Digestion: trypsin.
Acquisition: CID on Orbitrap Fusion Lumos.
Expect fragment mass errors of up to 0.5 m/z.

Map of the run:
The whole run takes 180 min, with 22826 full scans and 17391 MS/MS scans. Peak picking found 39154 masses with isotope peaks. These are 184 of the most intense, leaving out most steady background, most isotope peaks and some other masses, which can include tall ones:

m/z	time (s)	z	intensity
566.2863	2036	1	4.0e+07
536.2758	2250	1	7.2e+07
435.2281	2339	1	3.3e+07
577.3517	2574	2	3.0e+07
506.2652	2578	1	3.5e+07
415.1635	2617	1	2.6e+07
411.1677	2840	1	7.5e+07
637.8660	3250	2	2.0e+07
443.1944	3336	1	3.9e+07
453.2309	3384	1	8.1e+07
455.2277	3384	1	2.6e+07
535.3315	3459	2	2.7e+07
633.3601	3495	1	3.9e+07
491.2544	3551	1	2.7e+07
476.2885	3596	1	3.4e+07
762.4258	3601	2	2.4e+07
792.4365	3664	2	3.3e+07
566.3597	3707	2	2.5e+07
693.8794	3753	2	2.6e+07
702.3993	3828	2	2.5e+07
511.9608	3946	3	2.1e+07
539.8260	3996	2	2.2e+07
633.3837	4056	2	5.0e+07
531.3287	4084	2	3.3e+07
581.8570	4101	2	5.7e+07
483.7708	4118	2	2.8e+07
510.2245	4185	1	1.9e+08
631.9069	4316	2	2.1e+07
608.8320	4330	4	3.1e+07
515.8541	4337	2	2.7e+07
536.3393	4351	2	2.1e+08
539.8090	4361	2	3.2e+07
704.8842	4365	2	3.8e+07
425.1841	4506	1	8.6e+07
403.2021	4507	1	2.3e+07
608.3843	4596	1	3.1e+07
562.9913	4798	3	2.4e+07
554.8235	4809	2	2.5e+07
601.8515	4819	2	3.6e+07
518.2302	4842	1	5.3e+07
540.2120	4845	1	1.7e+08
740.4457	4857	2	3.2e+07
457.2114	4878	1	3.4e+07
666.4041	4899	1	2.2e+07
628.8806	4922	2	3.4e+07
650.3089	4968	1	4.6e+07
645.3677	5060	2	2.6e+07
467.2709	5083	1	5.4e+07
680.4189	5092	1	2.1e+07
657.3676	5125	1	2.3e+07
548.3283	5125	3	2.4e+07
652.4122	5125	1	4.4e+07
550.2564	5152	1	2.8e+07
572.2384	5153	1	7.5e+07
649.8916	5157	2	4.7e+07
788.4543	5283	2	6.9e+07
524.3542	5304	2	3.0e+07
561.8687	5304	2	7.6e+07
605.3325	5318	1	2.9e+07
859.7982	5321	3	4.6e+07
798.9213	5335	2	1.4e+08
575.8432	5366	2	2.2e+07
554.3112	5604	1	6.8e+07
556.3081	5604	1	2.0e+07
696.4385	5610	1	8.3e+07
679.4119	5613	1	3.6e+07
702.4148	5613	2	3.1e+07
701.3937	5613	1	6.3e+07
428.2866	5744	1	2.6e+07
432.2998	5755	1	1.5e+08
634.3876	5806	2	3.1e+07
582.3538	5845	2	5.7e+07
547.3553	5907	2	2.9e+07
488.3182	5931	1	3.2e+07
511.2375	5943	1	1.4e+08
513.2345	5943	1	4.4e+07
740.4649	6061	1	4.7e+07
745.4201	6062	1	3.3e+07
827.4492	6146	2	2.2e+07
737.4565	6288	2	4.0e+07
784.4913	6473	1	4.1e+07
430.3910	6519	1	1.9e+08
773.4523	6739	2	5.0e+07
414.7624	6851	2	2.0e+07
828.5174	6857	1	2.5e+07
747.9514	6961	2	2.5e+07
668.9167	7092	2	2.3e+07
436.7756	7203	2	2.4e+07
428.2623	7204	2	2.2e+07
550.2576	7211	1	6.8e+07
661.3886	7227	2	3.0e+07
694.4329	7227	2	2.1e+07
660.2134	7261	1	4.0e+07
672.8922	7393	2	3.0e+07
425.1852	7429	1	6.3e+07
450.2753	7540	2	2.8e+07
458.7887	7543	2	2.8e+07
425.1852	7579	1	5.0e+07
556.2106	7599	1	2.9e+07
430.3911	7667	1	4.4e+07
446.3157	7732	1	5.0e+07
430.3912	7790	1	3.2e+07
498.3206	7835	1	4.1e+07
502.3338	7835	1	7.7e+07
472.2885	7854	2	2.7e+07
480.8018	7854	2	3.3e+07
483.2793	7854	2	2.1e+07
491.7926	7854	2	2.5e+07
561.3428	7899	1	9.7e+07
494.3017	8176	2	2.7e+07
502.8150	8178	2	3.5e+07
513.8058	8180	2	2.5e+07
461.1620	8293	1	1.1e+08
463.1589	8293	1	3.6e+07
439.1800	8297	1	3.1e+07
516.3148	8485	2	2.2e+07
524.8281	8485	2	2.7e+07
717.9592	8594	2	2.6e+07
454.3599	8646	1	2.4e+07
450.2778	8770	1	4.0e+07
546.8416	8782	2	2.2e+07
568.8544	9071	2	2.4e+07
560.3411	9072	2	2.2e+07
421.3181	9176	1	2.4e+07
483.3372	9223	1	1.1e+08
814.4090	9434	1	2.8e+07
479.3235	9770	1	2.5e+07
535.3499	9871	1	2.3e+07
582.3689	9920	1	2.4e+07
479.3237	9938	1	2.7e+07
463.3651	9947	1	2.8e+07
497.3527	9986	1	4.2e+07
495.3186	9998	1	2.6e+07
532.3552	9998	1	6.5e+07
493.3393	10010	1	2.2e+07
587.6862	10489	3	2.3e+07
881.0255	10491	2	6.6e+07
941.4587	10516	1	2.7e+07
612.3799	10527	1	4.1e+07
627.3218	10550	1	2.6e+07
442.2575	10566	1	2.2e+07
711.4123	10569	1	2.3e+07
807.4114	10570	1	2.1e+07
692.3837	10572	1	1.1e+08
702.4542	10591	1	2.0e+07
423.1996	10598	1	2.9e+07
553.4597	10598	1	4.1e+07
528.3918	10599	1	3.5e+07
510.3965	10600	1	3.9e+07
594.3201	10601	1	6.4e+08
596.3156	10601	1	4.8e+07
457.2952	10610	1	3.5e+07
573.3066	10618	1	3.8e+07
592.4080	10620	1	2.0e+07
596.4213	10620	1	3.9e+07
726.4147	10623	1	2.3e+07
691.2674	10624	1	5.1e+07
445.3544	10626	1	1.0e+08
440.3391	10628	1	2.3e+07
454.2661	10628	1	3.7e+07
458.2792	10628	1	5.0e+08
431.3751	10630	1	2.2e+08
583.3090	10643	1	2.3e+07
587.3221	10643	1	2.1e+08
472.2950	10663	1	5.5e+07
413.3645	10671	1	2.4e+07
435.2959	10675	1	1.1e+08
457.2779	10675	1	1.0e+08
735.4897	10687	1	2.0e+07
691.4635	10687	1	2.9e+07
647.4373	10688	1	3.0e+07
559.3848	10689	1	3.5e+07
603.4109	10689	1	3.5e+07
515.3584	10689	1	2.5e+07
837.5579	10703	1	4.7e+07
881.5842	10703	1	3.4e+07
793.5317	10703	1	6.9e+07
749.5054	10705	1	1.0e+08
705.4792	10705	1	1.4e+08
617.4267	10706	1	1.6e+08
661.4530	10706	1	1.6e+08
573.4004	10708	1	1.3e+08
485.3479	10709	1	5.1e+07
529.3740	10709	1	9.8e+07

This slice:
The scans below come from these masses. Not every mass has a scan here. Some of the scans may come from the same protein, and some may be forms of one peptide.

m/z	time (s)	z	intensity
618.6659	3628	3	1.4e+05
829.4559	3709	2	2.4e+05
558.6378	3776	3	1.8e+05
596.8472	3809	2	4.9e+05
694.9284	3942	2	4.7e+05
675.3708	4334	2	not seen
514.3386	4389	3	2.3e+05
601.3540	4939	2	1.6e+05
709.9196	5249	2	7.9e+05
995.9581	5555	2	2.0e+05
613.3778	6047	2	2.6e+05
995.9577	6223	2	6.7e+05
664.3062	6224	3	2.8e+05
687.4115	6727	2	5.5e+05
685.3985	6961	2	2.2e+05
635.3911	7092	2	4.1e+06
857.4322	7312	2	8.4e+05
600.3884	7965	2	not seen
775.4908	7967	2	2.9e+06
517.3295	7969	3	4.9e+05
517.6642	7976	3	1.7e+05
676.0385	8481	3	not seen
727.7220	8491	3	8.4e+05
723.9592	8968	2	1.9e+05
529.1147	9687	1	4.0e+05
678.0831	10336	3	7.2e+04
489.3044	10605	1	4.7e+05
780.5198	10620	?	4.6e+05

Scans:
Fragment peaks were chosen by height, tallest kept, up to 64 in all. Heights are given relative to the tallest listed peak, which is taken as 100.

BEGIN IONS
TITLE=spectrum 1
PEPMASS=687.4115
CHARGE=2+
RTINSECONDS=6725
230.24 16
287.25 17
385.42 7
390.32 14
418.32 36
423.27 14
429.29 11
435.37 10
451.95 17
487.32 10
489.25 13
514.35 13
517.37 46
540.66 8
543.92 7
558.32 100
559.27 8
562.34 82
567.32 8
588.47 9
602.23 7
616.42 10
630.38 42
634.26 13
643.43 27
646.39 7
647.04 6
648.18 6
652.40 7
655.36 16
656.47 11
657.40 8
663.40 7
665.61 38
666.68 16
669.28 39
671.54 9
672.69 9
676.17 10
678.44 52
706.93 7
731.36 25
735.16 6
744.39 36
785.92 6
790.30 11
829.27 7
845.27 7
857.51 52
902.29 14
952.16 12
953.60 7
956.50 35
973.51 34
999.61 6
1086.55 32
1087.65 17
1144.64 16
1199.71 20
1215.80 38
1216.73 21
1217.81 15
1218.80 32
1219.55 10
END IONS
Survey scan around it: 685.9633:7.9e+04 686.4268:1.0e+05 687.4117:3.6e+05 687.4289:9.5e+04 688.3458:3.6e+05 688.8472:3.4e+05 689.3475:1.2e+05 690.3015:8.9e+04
Interpretation: [TMT6plex]-GMVLTGGGALLR, firm
Annotation: y7 643.43, y8 744.39, y9 857.51, y9 2+ 429.29, y10 956.50, y11 1087.65, b1 287.25, b2 418.32, b3 517.37, b4 630.38, b5 731.36, b9 973.51, b10 1086.55, b11 1199.71, a2 390.32, a3 489.25, precursor-H2O 2+ 678.44

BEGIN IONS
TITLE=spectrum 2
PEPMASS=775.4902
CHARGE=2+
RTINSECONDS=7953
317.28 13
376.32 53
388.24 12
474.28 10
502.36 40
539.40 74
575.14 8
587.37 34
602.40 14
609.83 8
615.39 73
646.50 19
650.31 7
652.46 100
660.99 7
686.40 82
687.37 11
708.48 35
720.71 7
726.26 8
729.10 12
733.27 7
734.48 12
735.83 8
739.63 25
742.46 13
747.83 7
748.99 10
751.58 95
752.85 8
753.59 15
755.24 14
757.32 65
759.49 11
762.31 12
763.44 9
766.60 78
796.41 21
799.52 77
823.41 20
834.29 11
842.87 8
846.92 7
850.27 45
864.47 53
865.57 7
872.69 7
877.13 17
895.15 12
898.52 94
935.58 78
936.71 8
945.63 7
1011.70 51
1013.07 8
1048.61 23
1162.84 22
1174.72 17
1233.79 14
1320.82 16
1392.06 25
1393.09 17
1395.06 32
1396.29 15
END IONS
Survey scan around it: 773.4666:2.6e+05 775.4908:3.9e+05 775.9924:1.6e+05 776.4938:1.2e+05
Interpretation: [TMT6plex]-SANIALVLYK[TMT6plex], firm
Annotation: y1 376.32, y2 539.40, y3 652.46, y4 751.58, y5 864.47, y6 935.58, y7 1048.61, y8 1162.84, y9 1233.79, b1 317.28, b2 388.24, b3 502.36, b4 615.39, b5 686.40, b6 799.52, b7 898.52, b8 1011.70, b9 1174.72, y4-NH3 734.48, a3 474.28, a4 587.37, precursor-H2O 2+ 766.60, b5 isotope 687.37, y5 isotope 865.57, y6 isotope 936.71

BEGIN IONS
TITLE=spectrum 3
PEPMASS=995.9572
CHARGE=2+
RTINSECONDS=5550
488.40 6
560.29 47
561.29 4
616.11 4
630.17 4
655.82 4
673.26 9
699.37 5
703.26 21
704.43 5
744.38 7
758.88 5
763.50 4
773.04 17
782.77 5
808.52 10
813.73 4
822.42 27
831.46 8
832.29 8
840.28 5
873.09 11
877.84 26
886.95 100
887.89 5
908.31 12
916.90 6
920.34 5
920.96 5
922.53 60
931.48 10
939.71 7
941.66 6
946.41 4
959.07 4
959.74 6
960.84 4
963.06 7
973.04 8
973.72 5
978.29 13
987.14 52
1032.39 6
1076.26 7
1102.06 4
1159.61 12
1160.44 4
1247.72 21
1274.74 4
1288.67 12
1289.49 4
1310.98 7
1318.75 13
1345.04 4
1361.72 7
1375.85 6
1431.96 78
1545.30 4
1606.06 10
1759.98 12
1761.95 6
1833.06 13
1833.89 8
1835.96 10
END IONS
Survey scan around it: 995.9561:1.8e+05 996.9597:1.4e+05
Interpretation: [TMT6plex]-SQDLASQAEESFVEAE with a sodium ion in place of a proton (+21.982 Da); the site is not settled, good
Annotation: y5 616.11, y6 703.26, y9 1032.39, y11 1247.72, y12 1318.75, y13 1431.96, b3 560.29, b4 673.26, b5 744.38, b6 831.46, b7 959.74, b9 1159.61, b10 1288.67, b11 1375.85, b7-H2O 941.66, a7 931.48, precursor-H2O 2+ 987.14, b3 isotope 561.29, y6 isotope 704.43, b7 isotope 960.84, b10 isotope 1289.49

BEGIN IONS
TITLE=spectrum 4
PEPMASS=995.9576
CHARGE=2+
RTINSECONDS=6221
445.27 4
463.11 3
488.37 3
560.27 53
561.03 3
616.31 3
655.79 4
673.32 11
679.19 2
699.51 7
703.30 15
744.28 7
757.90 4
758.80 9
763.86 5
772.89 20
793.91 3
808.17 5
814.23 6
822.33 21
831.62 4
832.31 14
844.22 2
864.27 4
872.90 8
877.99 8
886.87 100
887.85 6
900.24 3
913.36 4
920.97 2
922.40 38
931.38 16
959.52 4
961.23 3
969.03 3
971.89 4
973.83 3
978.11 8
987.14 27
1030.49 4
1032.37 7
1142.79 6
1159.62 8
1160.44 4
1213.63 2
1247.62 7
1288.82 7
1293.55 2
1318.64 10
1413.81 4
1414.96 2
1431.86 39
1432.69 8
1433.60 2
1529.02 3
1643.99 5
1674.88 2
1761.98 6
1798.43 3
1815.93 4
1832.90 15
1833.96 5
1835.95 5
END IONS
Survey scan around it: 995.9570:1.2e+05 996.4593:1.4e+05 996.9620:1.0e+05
Same precursor as scan 3, but 11 min later. Shared peaks include scan 3's b9, b10, y5, y6, y9, y11, y12 and y13.
Interpretation: [TMT6plex]-SQDLASQAEESFVEAE with a sodium ion in place of a proton (+21.982 Da) (unlocalised), good
Annotation: y5 616.31, y6 703.30, y7 832.31, y9 1032.37, y11 1247.62, y12 1318.64, y13 1431.86, y15 1674.88, b2 445.27, b3 560.27, b4 673.32, b5 744.28, b6 831.62, b7 959.52, b8 1030.49, b9 1159.62, b10 1288.82, a7 931.38, a15 1815.93, precursor-H2O 2+ 987.14, y13 isotope 1432.69

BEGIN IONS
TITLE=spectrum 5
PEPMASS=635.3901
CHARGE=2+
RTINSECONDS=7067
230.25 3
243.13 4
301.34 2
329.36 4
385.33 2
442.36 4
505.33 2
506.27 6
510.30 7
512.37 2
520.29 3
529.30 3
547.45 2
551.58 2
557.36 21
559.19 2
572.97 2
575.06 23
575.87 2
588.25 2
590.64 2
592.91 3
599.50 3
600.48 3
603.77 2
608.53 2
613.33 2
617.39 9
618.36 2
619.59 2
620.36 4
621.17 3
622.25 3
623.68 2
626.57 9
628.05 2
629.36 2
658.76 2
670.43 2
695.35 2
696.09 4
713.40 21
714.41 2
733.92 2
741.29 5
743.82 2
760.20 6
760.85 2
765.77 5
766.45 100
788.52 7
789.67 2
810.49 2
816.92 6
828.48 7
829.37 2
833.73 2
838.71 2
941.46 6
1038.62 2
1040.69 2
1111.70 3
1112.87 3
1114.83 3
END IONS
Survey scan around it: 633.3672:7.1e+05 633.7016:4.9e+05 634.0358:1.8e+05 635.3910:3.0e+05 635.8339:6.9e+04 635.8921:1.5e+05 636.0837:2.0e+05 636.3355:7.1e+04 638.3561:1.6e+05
Interpretation: [TMT6plex]-VLDLASPIGR, firm
Annotation: y7 713.40, y9 941.46, b1 329.36, b3 557.36, b4 670.43, b8 1038.62, y7-H2O 695.35, a1 301.34, precursor-H2O 2+ 626.57, y7 isotope 714.41

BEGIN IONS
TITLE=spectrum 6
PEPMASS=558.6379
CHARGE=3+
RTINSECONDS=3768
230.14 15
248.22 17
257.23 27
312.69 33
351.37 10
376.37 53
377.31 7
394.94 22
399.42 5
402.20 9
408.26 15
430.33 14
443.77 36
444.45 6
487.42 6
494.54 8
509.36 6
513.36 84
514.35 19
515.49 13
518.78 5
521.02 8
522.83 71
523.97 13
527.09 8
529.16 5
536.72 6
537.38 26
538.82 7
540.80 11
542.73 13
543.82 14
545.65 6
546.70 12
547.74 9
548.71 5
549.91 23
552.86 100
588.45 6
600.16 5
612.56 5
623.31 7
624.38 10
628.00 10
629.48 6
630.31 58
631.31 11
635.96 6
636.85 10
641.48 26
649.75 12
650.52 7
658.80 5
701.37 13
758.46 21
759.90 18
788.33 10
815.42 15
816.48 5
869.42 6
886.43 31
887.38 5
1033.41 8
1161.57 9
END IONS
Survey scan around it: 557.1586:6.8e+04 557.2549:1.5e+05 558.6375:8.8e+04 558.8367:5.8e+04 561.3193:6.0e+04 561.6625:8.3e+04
Interpretation: [TMT6plex]-GDIDANAFQHK[TMT6plex], firm
Annotation: y1 376.37, y2 513.36, y2 2+ 257.23, y3 641.48, y4 2+ 394.94, y5 2+ 430.33, y7 2+ 522.83, y9 2+ 636.85, b2 402.20, b4 630.31, b5 701.37, b5 2+ 351.37, b6 815.42, b6 2+ 408.26, b7 886.43, b7 2+ 443.77, b8 1033.41, b9 1161.57, b10 2+ 649.75, y3-H2O 623.31, y3-NH3 624.38, y9-H2O 2+ 628.00, b6-H2O 2+ 399.42, b7-NH3 869.42, precursor-H2O 3+ 552.86, y1 isotope 377.31, y2 isotope 514.35, b4 isotope 631.31, b6 isotope 816.48, b7 isotope 887.38

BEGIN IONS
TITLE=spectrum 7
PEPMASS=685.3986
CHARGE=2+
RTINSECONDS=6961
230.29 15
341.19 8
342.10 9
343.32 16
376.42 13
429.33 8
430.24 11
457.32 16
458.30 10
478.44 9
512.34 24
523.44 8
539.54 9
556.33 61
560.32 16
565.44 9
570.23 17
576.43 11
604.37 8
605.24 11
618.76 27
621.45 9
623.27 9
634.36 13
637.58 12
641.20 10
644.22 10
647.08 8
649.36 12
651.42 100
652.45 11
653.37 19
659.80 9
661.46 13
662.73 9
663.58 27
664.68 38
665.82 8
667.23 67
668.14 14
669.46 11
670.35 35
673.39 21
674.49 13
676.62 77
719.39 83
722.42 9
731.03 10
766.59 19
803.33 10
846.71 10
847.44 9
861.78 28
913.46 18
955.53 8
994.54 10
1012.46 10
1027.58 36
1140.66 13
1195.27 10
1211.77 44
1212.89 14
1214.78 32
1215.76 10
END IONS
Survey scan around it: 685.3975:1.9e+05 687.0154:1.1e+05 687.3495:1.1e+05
Interpretation: [TMT6plex]-LNFDQFK[TMT6plex], firm
Annotation: y1 376.42, y2 523.44, y3 651.42, y4 766.59, y5 913.46, y6 1027.58, b1 343.32, b2 457.32, b3 604.37, b4 719.39, b5 847.44, b6 994.54, y3-NH3 634.36, a2 429.33, a3 576.43, precursor-H2O 2+ 676.62, y3 isotope 652.45

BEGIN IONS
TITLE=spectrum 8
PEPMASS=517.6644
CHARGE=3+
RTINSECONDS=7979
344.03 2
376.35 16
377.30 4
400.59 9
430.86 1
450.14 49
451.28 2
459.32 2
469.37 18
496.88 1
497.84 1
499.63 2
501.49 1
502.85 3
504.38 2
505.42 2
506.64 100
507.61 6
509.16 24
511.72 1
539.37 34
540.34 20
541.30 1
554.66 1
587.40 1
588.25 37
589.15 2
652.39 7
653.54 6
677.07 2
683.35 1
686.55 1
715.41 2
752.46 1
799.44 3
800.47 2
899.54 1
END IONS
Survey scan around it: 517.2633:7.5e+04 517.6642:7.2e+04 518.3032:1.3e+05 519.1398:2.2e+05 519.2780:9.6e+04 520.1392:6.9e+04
Interpretation: [TMT6plex]-SANIALVLYK[TMT6plex] selected as M+1, fair
Annotation: y1 376.35, y2 539.37, y3 652.39, b6 799.44, b6 2+ 400.59, b7 2+ 450.14, b8 2+ 506.64, b9 2+ 588.25, y1 isotope 377.30

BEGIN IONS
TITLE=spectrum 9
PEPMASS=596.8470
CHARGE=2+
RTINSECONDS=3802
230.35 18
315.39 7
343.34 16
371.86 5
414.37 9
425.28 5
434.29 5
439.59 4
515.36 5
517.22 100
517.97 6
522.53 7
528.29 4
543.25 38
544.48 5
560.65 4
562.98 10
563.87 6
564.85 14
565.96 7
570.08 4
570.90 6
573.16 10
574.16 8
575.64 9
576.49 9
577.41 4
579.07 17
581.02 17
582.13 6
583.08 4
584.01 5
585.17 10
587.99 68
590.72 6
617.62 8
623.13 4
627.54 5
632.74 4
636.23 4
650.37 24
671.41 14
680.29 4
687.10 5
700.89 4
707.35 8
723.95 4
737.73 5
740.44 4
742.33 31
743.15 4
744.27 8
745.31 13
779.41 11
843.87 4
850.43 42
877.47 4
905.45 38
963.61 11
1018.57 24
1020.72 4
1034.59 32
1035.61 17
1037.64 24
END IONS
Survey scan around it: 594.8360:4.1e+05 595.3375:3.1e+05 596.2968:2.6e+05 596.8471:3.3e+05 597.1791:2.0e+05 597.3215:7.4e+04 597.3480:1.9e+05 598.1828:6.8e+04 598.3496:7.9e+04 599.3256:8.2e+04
Interpretation: [TMT6plex]-LAEQAYIR, firm
Annotation: y5 650.37, y6 779.41, y7 850.43, b1 343.34, b2 414.37, b3 543.25, b4 671.41, b5 742.33, b6 905.45, b7 1018.57, y3-NH3 434.29, a1 315.39, a3 515.36, a6 877.47, precursor-H2O 2+ 587.99, b5 isotope 743.15

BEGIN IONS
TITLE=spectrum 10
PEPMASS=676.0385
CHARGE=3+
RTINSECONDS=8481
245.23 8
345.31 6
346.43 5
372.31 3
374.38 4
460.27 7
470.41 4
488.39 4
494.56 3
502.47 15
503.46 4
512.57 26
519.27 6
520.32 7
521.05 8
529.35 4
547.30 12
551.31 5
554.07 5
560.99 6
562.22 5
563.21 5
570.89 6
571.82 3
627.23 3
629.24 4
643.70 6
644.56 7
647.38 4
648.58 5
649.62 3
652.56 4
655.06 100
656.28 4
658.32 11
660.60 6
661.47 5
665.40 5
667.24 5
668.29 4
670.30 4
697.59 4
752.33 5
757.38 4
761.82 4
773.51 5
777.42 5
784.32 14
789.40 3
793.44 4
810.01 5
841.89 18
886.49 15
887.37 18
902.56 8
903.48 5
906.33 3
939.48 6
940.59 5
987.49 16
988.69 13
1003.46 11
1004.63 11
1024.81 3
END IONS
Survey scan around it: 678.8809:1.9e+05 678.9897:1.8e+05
Interpretation: [TMT6plex]-MVVTLIHPIAM[Oxidation]DDGLR, firm
Annotation: y3 345.31, y7 793.44, y8 906.33, y9 1003.46, y9 2+ 502.47, y10 2+ 570.89, b5 773.51, b6 886.49, b7 2+ 512.57, b8 2+ 560.99, b13 2+ 841.89, b12 2+ or y14 2+ 784.32

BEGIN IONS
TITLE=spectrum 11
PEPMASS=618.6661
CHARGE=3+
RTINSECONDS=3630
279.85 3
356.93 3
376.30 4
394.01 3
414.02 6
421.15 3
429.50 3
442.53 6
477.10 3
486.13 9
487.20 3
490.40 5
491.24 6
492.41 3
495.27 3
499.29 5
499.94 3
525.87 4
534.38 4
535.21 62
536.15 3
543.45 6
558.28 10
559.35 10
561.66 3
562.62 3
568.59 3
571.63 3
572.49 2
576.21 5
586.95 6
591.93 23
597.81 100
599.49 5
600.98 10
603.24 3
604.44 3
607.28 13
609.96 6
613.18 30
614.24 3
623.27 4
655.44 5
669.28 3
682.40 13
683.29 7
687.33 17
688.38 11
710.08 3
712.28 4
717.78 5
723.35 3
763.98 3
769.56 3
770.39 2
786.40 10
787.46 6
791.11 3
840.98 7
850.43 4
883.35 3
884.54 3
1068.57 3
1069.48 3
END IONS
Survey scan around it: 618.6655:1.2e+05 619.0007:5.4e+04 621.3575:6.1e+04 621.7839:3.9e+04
Interpretation: [TMT6plex]-VIGVGGGGGNAVEHM[Oxidation]VR, firm
Annotation: y3 421.15, y4 558.28, y5 687.33, y6 786.40, y8 2+ 486.13, y10 2+ 543.45, b5 655.44, b7 769.56, b11 1068.57, b11 2+ 535.21, y6 isotope 787.46

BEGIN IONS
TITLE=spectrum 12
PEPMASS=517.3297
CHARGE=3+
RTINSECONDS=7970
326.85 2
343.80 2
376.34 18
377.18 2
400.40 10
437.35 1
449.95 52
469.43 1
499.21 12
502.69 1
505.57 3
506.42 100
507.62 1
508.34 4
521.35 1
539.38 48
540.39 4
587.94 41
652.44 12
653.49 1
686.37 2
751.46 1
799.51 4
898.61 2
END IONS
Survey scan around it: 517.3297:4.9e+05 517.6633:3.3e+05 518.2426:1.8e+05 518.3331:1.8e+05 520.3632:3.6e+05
Same neutral mass as scan 2, in a different charge state and at about the same time. The peaks in common include scan 2's b6, b7, y1, y2 and y3.
Interpretation: [TMT6plex]-SANIALVLYK[TMT6plex], firm
Annotation: y1 376.34, y2 539.38, y3 652.44, b6 799.51, b6 2+ 400.40, b7 898.61, b7 2+ 449.95, b8 2+ 506.42, b9 2+ 587.94, y1 isotope 377.18, y2 isotope 540.39, y3 isotope 653.49

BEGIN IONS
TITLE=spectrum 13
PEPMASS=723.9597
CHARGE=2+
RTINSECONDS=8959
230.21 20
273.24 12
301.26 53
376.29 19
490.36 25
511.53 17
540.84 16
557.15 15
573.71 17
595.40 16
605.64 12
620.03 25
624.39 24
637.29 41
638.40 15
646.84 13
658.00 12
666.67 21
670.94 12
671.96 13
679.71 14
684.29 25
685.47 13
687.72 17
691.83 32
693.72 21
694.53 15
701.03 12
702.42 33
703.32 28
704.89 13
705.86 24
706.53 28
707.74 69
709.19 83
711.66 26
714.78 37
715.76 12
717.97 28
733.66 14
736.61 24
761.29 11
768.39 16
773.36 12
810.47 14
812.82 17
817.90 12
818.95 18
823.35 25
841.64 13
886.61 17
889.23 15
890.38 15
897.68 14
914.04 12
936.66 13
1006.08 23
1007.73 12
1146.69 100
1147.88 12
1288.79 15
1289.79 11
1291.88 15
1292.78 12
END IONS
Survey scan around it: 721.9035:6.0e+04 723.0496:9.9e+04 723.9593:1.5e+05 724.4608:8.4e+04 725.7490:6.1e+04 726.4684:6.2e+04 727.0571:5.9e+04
Interpretation: [TMT6plex]-APLLSVFGGK[TMT6plex], firm
Annotation: y1 376.29, y3 490.36, y4 637.29, y5 736.61, y6 823.35, y7 936.66, y9 1146.69, b1 301.26, b4 624.39, b6 810.47, a1 273.24, precursor-H2O 2+ 714.78, y4 isotope 638.40, y9 isotope 1147.88

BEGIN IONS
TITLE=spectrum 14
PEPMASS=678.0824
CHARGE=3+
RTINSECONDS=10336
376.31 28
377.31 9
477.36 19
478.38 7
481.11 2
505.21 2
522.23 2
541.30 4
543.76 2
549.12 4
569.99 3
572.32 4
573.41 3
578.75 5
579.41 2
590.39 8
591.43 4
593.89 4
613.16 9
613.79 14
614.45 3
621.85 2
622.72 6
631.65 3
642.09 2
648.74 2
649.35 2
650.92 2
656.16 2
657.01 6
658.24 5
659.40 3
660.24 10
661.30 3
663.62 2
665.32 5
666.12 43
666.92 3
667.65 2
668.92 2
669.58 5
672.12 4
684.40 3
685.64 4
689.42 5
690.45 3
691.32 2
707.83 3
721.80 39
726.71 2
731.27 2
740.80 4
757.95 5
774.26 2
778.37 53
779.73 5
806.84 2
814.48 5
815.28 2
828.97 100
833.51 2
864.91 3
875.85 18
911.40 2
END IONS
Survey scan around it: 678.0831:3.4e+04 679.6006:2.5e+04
Interpretation: [TMT6plex]-AFNEALPLTGVVLTK[TMT6plex] selected as M+1, fair
Annotation: y1 376.31, y2 477.36, y3 590.39, y4 689.42, b12 2+ 721.80, b13 2+ 778.37, b14 2+ 828.97, b10-H2O 2+ or b10-NH3 2+ 613.79, y1 isotope 377.31, y2 isotope 478.38, y3 isotope 591.43

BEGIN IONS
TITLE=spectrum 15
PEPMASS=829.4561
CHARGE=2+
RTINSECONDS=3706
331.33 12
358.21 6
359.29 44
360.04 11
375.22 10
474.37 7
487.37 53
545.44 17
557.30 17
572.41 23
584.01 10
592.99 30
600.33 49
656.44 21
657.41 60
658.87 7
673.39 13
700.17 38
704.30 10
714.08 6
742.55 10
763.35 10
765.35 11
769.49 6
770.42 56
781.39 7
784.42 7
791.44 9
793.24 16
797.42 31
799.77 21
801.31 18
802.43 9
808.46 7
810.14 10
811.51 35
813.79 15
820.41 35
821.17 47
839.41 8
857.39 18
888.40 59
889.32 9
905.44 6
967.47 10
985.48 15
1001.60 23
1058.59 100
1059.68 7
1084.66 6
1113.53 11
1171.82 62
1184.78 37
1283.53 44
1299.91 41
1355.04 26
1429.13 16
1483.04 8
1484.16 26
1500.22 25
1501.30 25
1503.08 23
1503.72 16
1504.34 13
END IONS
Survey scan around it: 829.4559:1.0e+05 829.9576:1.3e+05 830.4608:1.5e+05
Interpretation: [TMT6plex]-EQLGLSQQAVAER, firm
Annotation: y3 375.22, y4 474.37, y5 545.44, y6 673.39, y7 801.31, y8 888.40, y9 1001.60, y10 1058.59, y11 1171.82, y12 1299.91, b1 359.29, b2 487.37, b3 600.33, b4 657.41, b5 770.42, b6 857.39, b7 985.48, b8 1113.53, b9 1184.78, b11 1355.04, y3-NH3 358.21, y6-NH3 656.44, y7-NH3 784.42, b6-H2O 839.41, b7-H2O 967.47, a1 331.33, a3 572.41, a5 742.55, precursor-H2O 2+ 820.41, y7 isotope 802.43, y8 isotope 889.32, y10 isotope 1059.68

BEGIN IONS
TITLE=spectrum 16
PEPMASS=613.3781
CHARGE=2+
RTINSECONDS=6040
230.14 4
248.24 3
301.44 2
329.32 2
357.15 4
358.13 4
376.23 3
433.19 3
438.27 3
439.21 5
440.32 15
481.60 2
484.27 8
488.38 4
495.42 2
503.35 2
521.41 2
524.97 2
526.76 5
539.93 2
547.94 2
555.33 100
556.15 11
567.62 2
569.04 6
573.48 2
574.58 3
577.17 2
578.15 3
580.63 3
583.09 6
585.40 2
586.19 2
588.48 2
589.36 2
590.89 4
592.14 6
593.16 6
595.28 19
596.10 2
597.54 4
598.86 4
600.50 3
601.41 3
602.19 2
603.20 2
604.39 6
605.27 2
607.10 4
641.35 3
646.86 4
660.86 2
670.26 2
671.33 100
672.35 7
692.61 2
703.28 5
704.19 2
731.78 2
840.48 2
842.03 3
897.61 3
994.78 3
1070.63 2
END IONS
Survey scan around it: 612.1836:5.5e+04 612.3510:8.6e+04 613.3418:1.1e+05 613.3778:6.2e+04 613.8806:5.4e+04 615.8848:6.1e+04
Interpretation: [TMT6plex]-VGGIDPLIGR, good
Annotation: y5 555.33, y8 840.48, y9 897.61, b1 329.32, b5 671.33, y4-H2O or y9-H2O 2+ 440.32, b5 isotope 672.35

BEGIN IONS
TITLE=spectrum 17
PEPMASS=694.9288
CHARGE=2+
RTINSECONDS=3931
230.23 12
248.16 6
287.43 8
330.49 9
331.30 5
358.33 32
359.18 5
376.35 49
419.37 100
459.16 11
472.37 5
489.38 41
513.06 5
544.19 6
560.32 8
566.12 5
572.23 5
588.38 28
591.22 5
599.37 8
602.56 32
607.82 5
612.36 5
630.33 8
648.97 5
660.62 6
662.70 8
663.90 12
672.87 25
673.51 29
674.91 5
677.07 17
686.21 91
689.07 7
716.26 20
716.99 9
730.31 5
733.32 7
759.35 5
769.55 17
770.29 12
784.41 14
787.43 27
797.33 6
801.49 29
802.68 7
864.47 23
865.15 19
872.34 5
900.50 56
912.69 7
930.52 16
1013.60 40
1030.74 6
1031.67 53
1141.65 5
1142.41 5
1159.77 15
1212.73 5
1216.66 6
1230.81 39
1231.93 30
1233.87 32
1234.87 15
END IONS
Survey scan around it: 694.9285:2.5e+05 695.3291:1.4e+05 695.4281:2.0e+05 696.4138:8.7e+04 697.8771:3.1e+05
Interpretation: [TMT6plex]-QTEQALLK[TMT6plex], firm
Annotation: y1 376.35, y2 489.38, y3 602.56, y4 673.51, y5 801.49, y6 930.52, y7 1031.67, b2 459.16, b3 588.38, b4 716.26, b5 787.43, b6 900.50, b7 1013.60, y2-NH3 472.37, y6-H2O 912.69, a3 560.32, a5 759.35, b1 or y1-H2O 358.33, precursor-H2O 2+ 686.21, y5 isotope 802.68

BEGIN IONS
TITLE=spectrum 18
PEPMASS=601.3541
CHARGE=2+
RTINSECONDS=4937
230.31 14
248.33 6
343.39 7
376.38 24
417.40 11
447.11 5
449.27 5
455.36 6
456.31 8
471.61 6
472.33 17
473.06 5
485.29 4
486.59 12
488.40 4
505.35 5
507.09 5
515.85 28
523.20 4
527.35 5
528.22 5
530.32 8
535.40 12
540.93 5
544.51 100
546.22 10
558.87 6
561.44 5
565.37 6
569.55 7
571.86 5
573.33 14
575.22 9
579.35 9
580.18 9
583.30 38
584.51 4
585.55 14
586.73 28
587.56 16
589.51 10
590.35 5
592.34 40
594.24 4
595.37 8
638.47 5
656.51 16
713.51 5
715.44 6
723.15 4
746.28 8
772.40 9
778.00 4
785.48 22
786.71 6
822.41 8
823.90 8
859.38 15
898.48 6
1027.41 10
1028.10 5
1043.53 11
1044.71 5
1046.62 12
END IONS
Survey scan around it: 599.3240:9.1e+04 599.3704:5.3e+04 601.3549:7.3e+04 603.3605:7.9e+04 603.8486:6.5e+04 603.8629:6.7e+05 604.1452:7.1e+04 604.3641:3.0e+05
Interpretation: [TMT6plex]-ILAEEIER, firm
Annotation: y3 417.40, y4 546.22, y6 746.28, y7 859.38, b1 343.39, b2 456.31, b3 527.35, b4 656.51, b5 785.48, b6 898.48, b7 1027.41, b4-H2O 638.47, precursor-H2O 2+ 592.34

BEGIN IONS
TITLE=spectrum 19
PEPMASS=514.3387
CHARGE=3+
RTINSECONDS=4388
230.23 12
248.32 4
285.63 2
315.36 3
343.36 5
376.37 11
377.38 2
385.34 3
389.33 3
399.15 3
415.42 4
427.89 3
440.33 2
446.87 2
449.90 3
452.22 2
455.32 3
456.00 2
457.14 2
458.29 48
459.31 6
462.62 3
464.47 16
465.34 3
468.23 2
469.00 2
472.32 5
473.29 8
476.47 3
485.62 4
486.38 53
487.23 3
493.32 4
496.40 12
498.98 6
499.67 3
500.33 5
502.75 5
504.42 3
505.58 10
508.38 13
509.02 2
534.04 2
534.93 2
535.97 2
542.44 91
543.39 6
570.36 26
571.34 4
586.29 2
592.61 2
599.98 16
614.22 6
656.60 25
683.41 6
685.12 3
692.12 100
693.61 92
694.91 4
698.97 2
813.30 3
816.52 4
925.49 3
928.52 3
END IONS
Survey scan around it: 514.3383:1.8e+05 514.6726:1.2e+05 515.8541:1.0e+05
Interpretation: [TMT6plex]-LDGVK[TMT6plex]PPK[TMT6plex], firm
Annotation: y1 376.37, y2 473.29, y3 570.36, y4 2+ 464.47, y6 2+ 542.44, y7 2+ 599.98, b1 343.36, b2 458.29, b4 614.22, b5 2+ 486.38, y5-NH3 2+ 505.58, precursor-H2O 3+ 508.38, y1 isotope 377.38, b2 isotope 459.31, y3 isotope 571.34

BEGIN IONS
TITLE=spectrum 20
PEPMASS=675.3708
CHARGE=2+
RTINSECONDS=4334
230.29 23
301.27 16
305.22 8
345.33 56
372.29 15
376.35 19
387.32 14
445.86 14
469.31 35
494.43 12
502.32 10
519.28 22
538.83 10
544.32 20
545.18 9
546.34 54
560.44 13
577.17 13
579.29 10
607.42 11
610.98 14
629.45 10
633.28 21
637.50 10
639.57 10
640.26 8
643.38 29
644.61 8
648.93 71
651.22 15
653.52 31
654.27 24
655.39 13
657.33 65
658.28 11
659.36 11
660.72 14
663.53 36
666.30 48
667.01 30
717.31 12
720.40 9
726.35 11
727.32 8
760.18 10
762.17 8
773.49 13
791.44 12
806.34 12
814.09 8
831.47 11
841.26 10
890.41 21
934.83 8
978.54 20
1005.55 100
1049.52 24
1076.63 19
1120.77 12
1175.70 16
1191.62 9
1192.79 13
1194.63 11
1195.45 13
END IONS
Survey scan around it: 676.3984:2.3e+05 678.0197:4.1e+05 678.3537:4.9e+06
Interpretation: [TMT6plex]-AAFNSAVDAVR, firm
Annotation: y3 345.33, y7 717.31, y8 831.47, y9 978.54, y10 1049.52, b1 301.27, b2 372.29, b3 519.28, b4 633.28, b5 720.40, b6 791.44, b7 890.41, b8 1005.55, b9 1076.63, b10 1175.70, b6-H2O 773.49, precursor-H2O 2+ 666.30

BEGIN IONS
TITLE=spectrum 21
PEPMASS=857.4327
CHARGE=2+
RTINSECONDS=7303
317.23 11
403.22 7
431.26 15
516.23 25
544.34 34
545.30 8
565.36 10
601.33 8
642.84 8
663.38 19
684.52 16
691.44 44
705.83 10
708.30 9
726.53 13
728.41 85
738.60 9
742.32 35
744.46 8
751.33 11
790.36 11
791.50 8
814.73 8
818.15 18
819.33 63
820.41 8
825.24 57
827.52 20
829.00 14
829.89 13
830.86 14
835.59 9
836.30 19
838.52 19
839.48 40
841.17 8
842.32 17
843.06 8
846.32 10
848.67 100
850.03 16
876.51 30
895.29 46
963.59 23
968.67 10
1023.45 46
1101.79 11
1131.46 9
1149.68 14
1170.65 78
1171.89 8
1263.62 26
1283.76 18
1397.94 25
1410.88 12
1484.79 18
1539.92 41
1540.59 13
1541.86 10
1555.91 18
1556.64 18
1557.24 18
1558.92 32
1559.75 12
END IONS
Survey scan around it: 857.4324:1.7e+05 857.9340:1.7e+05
Interpretation: [TMT6plex]-SNLFQGSWNFER, firm
Annotation: y4 565.36, y5 751.33, y6 838.52, y7 895.29, y8 1023.45, y9 1170.65, y10 1283.76, y11 1397.94, b1 317.23, b2 431.26, b3 544.34, b4 691.44, b5 819.33, b6 876.51, b7 963.59, b8 1149.68, b9 1263.62, b10 1410.88, b11 1539.92, a2 403.22, a3 516.23, a4 663.38, precursor-H2O 2+ 848.67, b3 isotope 545.30, b5 isotope 820.41

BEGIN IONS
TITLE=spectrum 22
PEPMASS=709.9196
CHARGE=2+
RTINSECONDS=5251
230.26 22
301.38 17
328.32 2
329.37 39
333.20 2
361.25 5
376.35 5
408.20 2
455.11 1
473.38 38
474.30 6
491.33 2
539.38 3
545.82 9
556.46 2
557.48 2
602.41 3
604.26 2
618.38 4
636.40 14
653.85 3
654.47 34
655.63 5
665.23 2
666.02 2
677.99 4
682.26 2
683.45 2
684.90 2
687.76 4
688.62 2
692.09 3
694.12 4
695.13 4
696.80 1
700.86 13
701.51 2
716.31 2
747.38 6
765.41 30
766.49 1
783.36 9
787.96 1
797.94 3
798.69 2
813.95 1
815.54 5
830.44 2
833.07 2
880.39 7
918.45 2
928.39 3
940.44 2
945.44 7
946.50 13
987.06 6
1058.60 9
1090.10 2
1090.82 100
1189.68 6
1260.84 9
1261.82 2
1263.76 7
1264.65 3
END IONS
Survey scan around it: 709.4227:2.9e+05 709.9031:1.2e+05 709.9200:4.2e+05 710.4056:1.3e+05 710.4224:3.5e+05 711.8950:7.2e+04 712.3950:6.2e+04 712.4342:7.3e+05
Interpretation: [TMT6plex]-VPLDEYPK[TMT6plex], firm
Annotation: y1 376.35, y2 473.38, y3 636.40, y4 765.41, y5 880.39, y7 1090.82, y7 2+ 545.82, b1 329.37, b3 539.38, b4 654.47, b5 783.36, b6 946.50, y3-H2O 618.38, y4-H2O 747.38, a1 301.38, precursor-H2O 2+ 700.86, y2 isotope 474.30, b4 isotope 655.63

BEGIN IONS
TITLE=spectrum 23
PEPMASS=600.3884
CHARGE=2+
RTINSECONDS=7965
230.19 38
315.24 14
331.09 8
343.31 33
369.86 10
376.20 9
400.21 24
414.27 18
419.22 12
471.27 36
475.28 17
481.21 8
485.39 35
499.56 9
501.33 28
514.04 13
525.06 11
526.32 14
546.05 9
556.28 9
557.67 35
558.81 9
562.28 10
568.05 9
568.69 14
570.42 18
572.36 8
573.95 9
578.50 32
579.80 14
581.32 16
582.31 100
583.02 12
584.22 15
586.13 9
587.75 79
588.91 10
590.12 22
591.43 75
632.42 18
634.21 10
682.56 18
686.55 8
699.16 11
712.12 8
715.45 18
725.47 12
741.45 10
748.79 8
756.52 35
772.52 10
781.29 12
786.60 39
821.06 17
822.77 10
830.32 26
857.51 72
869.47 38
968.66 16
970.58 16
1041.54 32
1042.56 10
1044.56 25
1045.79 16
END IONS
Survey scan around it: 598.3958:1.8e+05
Interpretation: [TMT6plex]-LAALTGLVGR, firm
Annotation: y3 331.09, y5 501.33, y7 715.45, y8 786.60, y9 857.51, b1 343.31, b2 414.27, b3 485.39, b6 756.52, b7 869.47, b8 968.66, a1 315.24, a4 570.42, precursor-H2O 2+ 591.43

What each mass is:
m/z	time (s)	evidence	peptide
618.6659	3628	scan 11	[TMT6plex]-VIGVGGGGGNAVEHM[Oxidation]VR
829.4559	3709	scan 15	[TMT6plex]-EQLGLSQQAVAER
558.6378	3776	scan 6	[TMT6plex]-GDIDANAFQHK[TMT6plex]
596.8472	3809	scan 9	[TMT6plex]-LAEQAYIR
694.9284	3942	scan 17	[TMT6plex]-QTEQALLK[TMT6plex]
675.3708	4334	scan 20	[TMT6plex]-AAFNSAVDAVR
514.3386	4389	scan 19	[TMT6plex]-LDGVK[TMT6plex]PPK[TMT6plex]
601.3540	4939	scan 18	[TMT6plex]-ILAEEIER
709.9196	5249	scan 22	[TMT6plex]-VPLDEYPK[TMT6plex]
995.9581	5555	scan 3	[TMT6plex]-SQDLASQAEESFVEAE with a sodium ion in place of a proton (+21.982 Da) (unlocalised)
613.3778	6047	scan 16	[TMT6plex]-VGGIDPLIGR
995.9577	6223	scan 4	[TMT6plex]-SQDLASQAEESFVEAE with a sodium ion in place of a proton (+21.982 Da); the site is not settled
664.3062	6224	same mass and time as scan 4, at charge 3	[TMT6plex]-SQDLASQAEESFVEAE with a sodium ion in place of a proton (+21.982 Da) (unlocalised)
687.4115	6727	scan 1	[TMT6plex]-GMVLTGGGALLR
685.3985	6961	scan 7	[TMT6plex]-LNFDQFK[TMT6plex]
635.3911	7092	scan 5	[TMT6plex]-VLDLASPIGR
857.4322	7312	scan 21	[TMT6plex]-SNLFQGSWNFER
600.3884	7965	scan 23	[TMT6plex]-LAALTGLVGR
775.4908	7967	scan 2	[TMT6plex]-SANIALVLYK[TMT6plex]
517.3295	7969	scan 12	[TMT6plex]-SANIALVLYK[TMT6plex]
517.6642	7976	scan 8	[TMT6plex]-SANIALVLYK[TMT6plex] selected as M+1 (uncertain)
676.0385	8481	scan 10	[TMT6plex]-MVVTLIHPIAM[Oxidation]DDGLR
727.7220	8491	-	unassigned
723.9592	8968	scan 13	[TMT6plex]-APLLSVFGGK[TMT6plex]
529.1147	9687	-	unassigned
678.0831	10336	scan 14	[TMT6plex]-AFNEALPLTGVVLTK[TMT6plex] selected as M+1 (uncertain)
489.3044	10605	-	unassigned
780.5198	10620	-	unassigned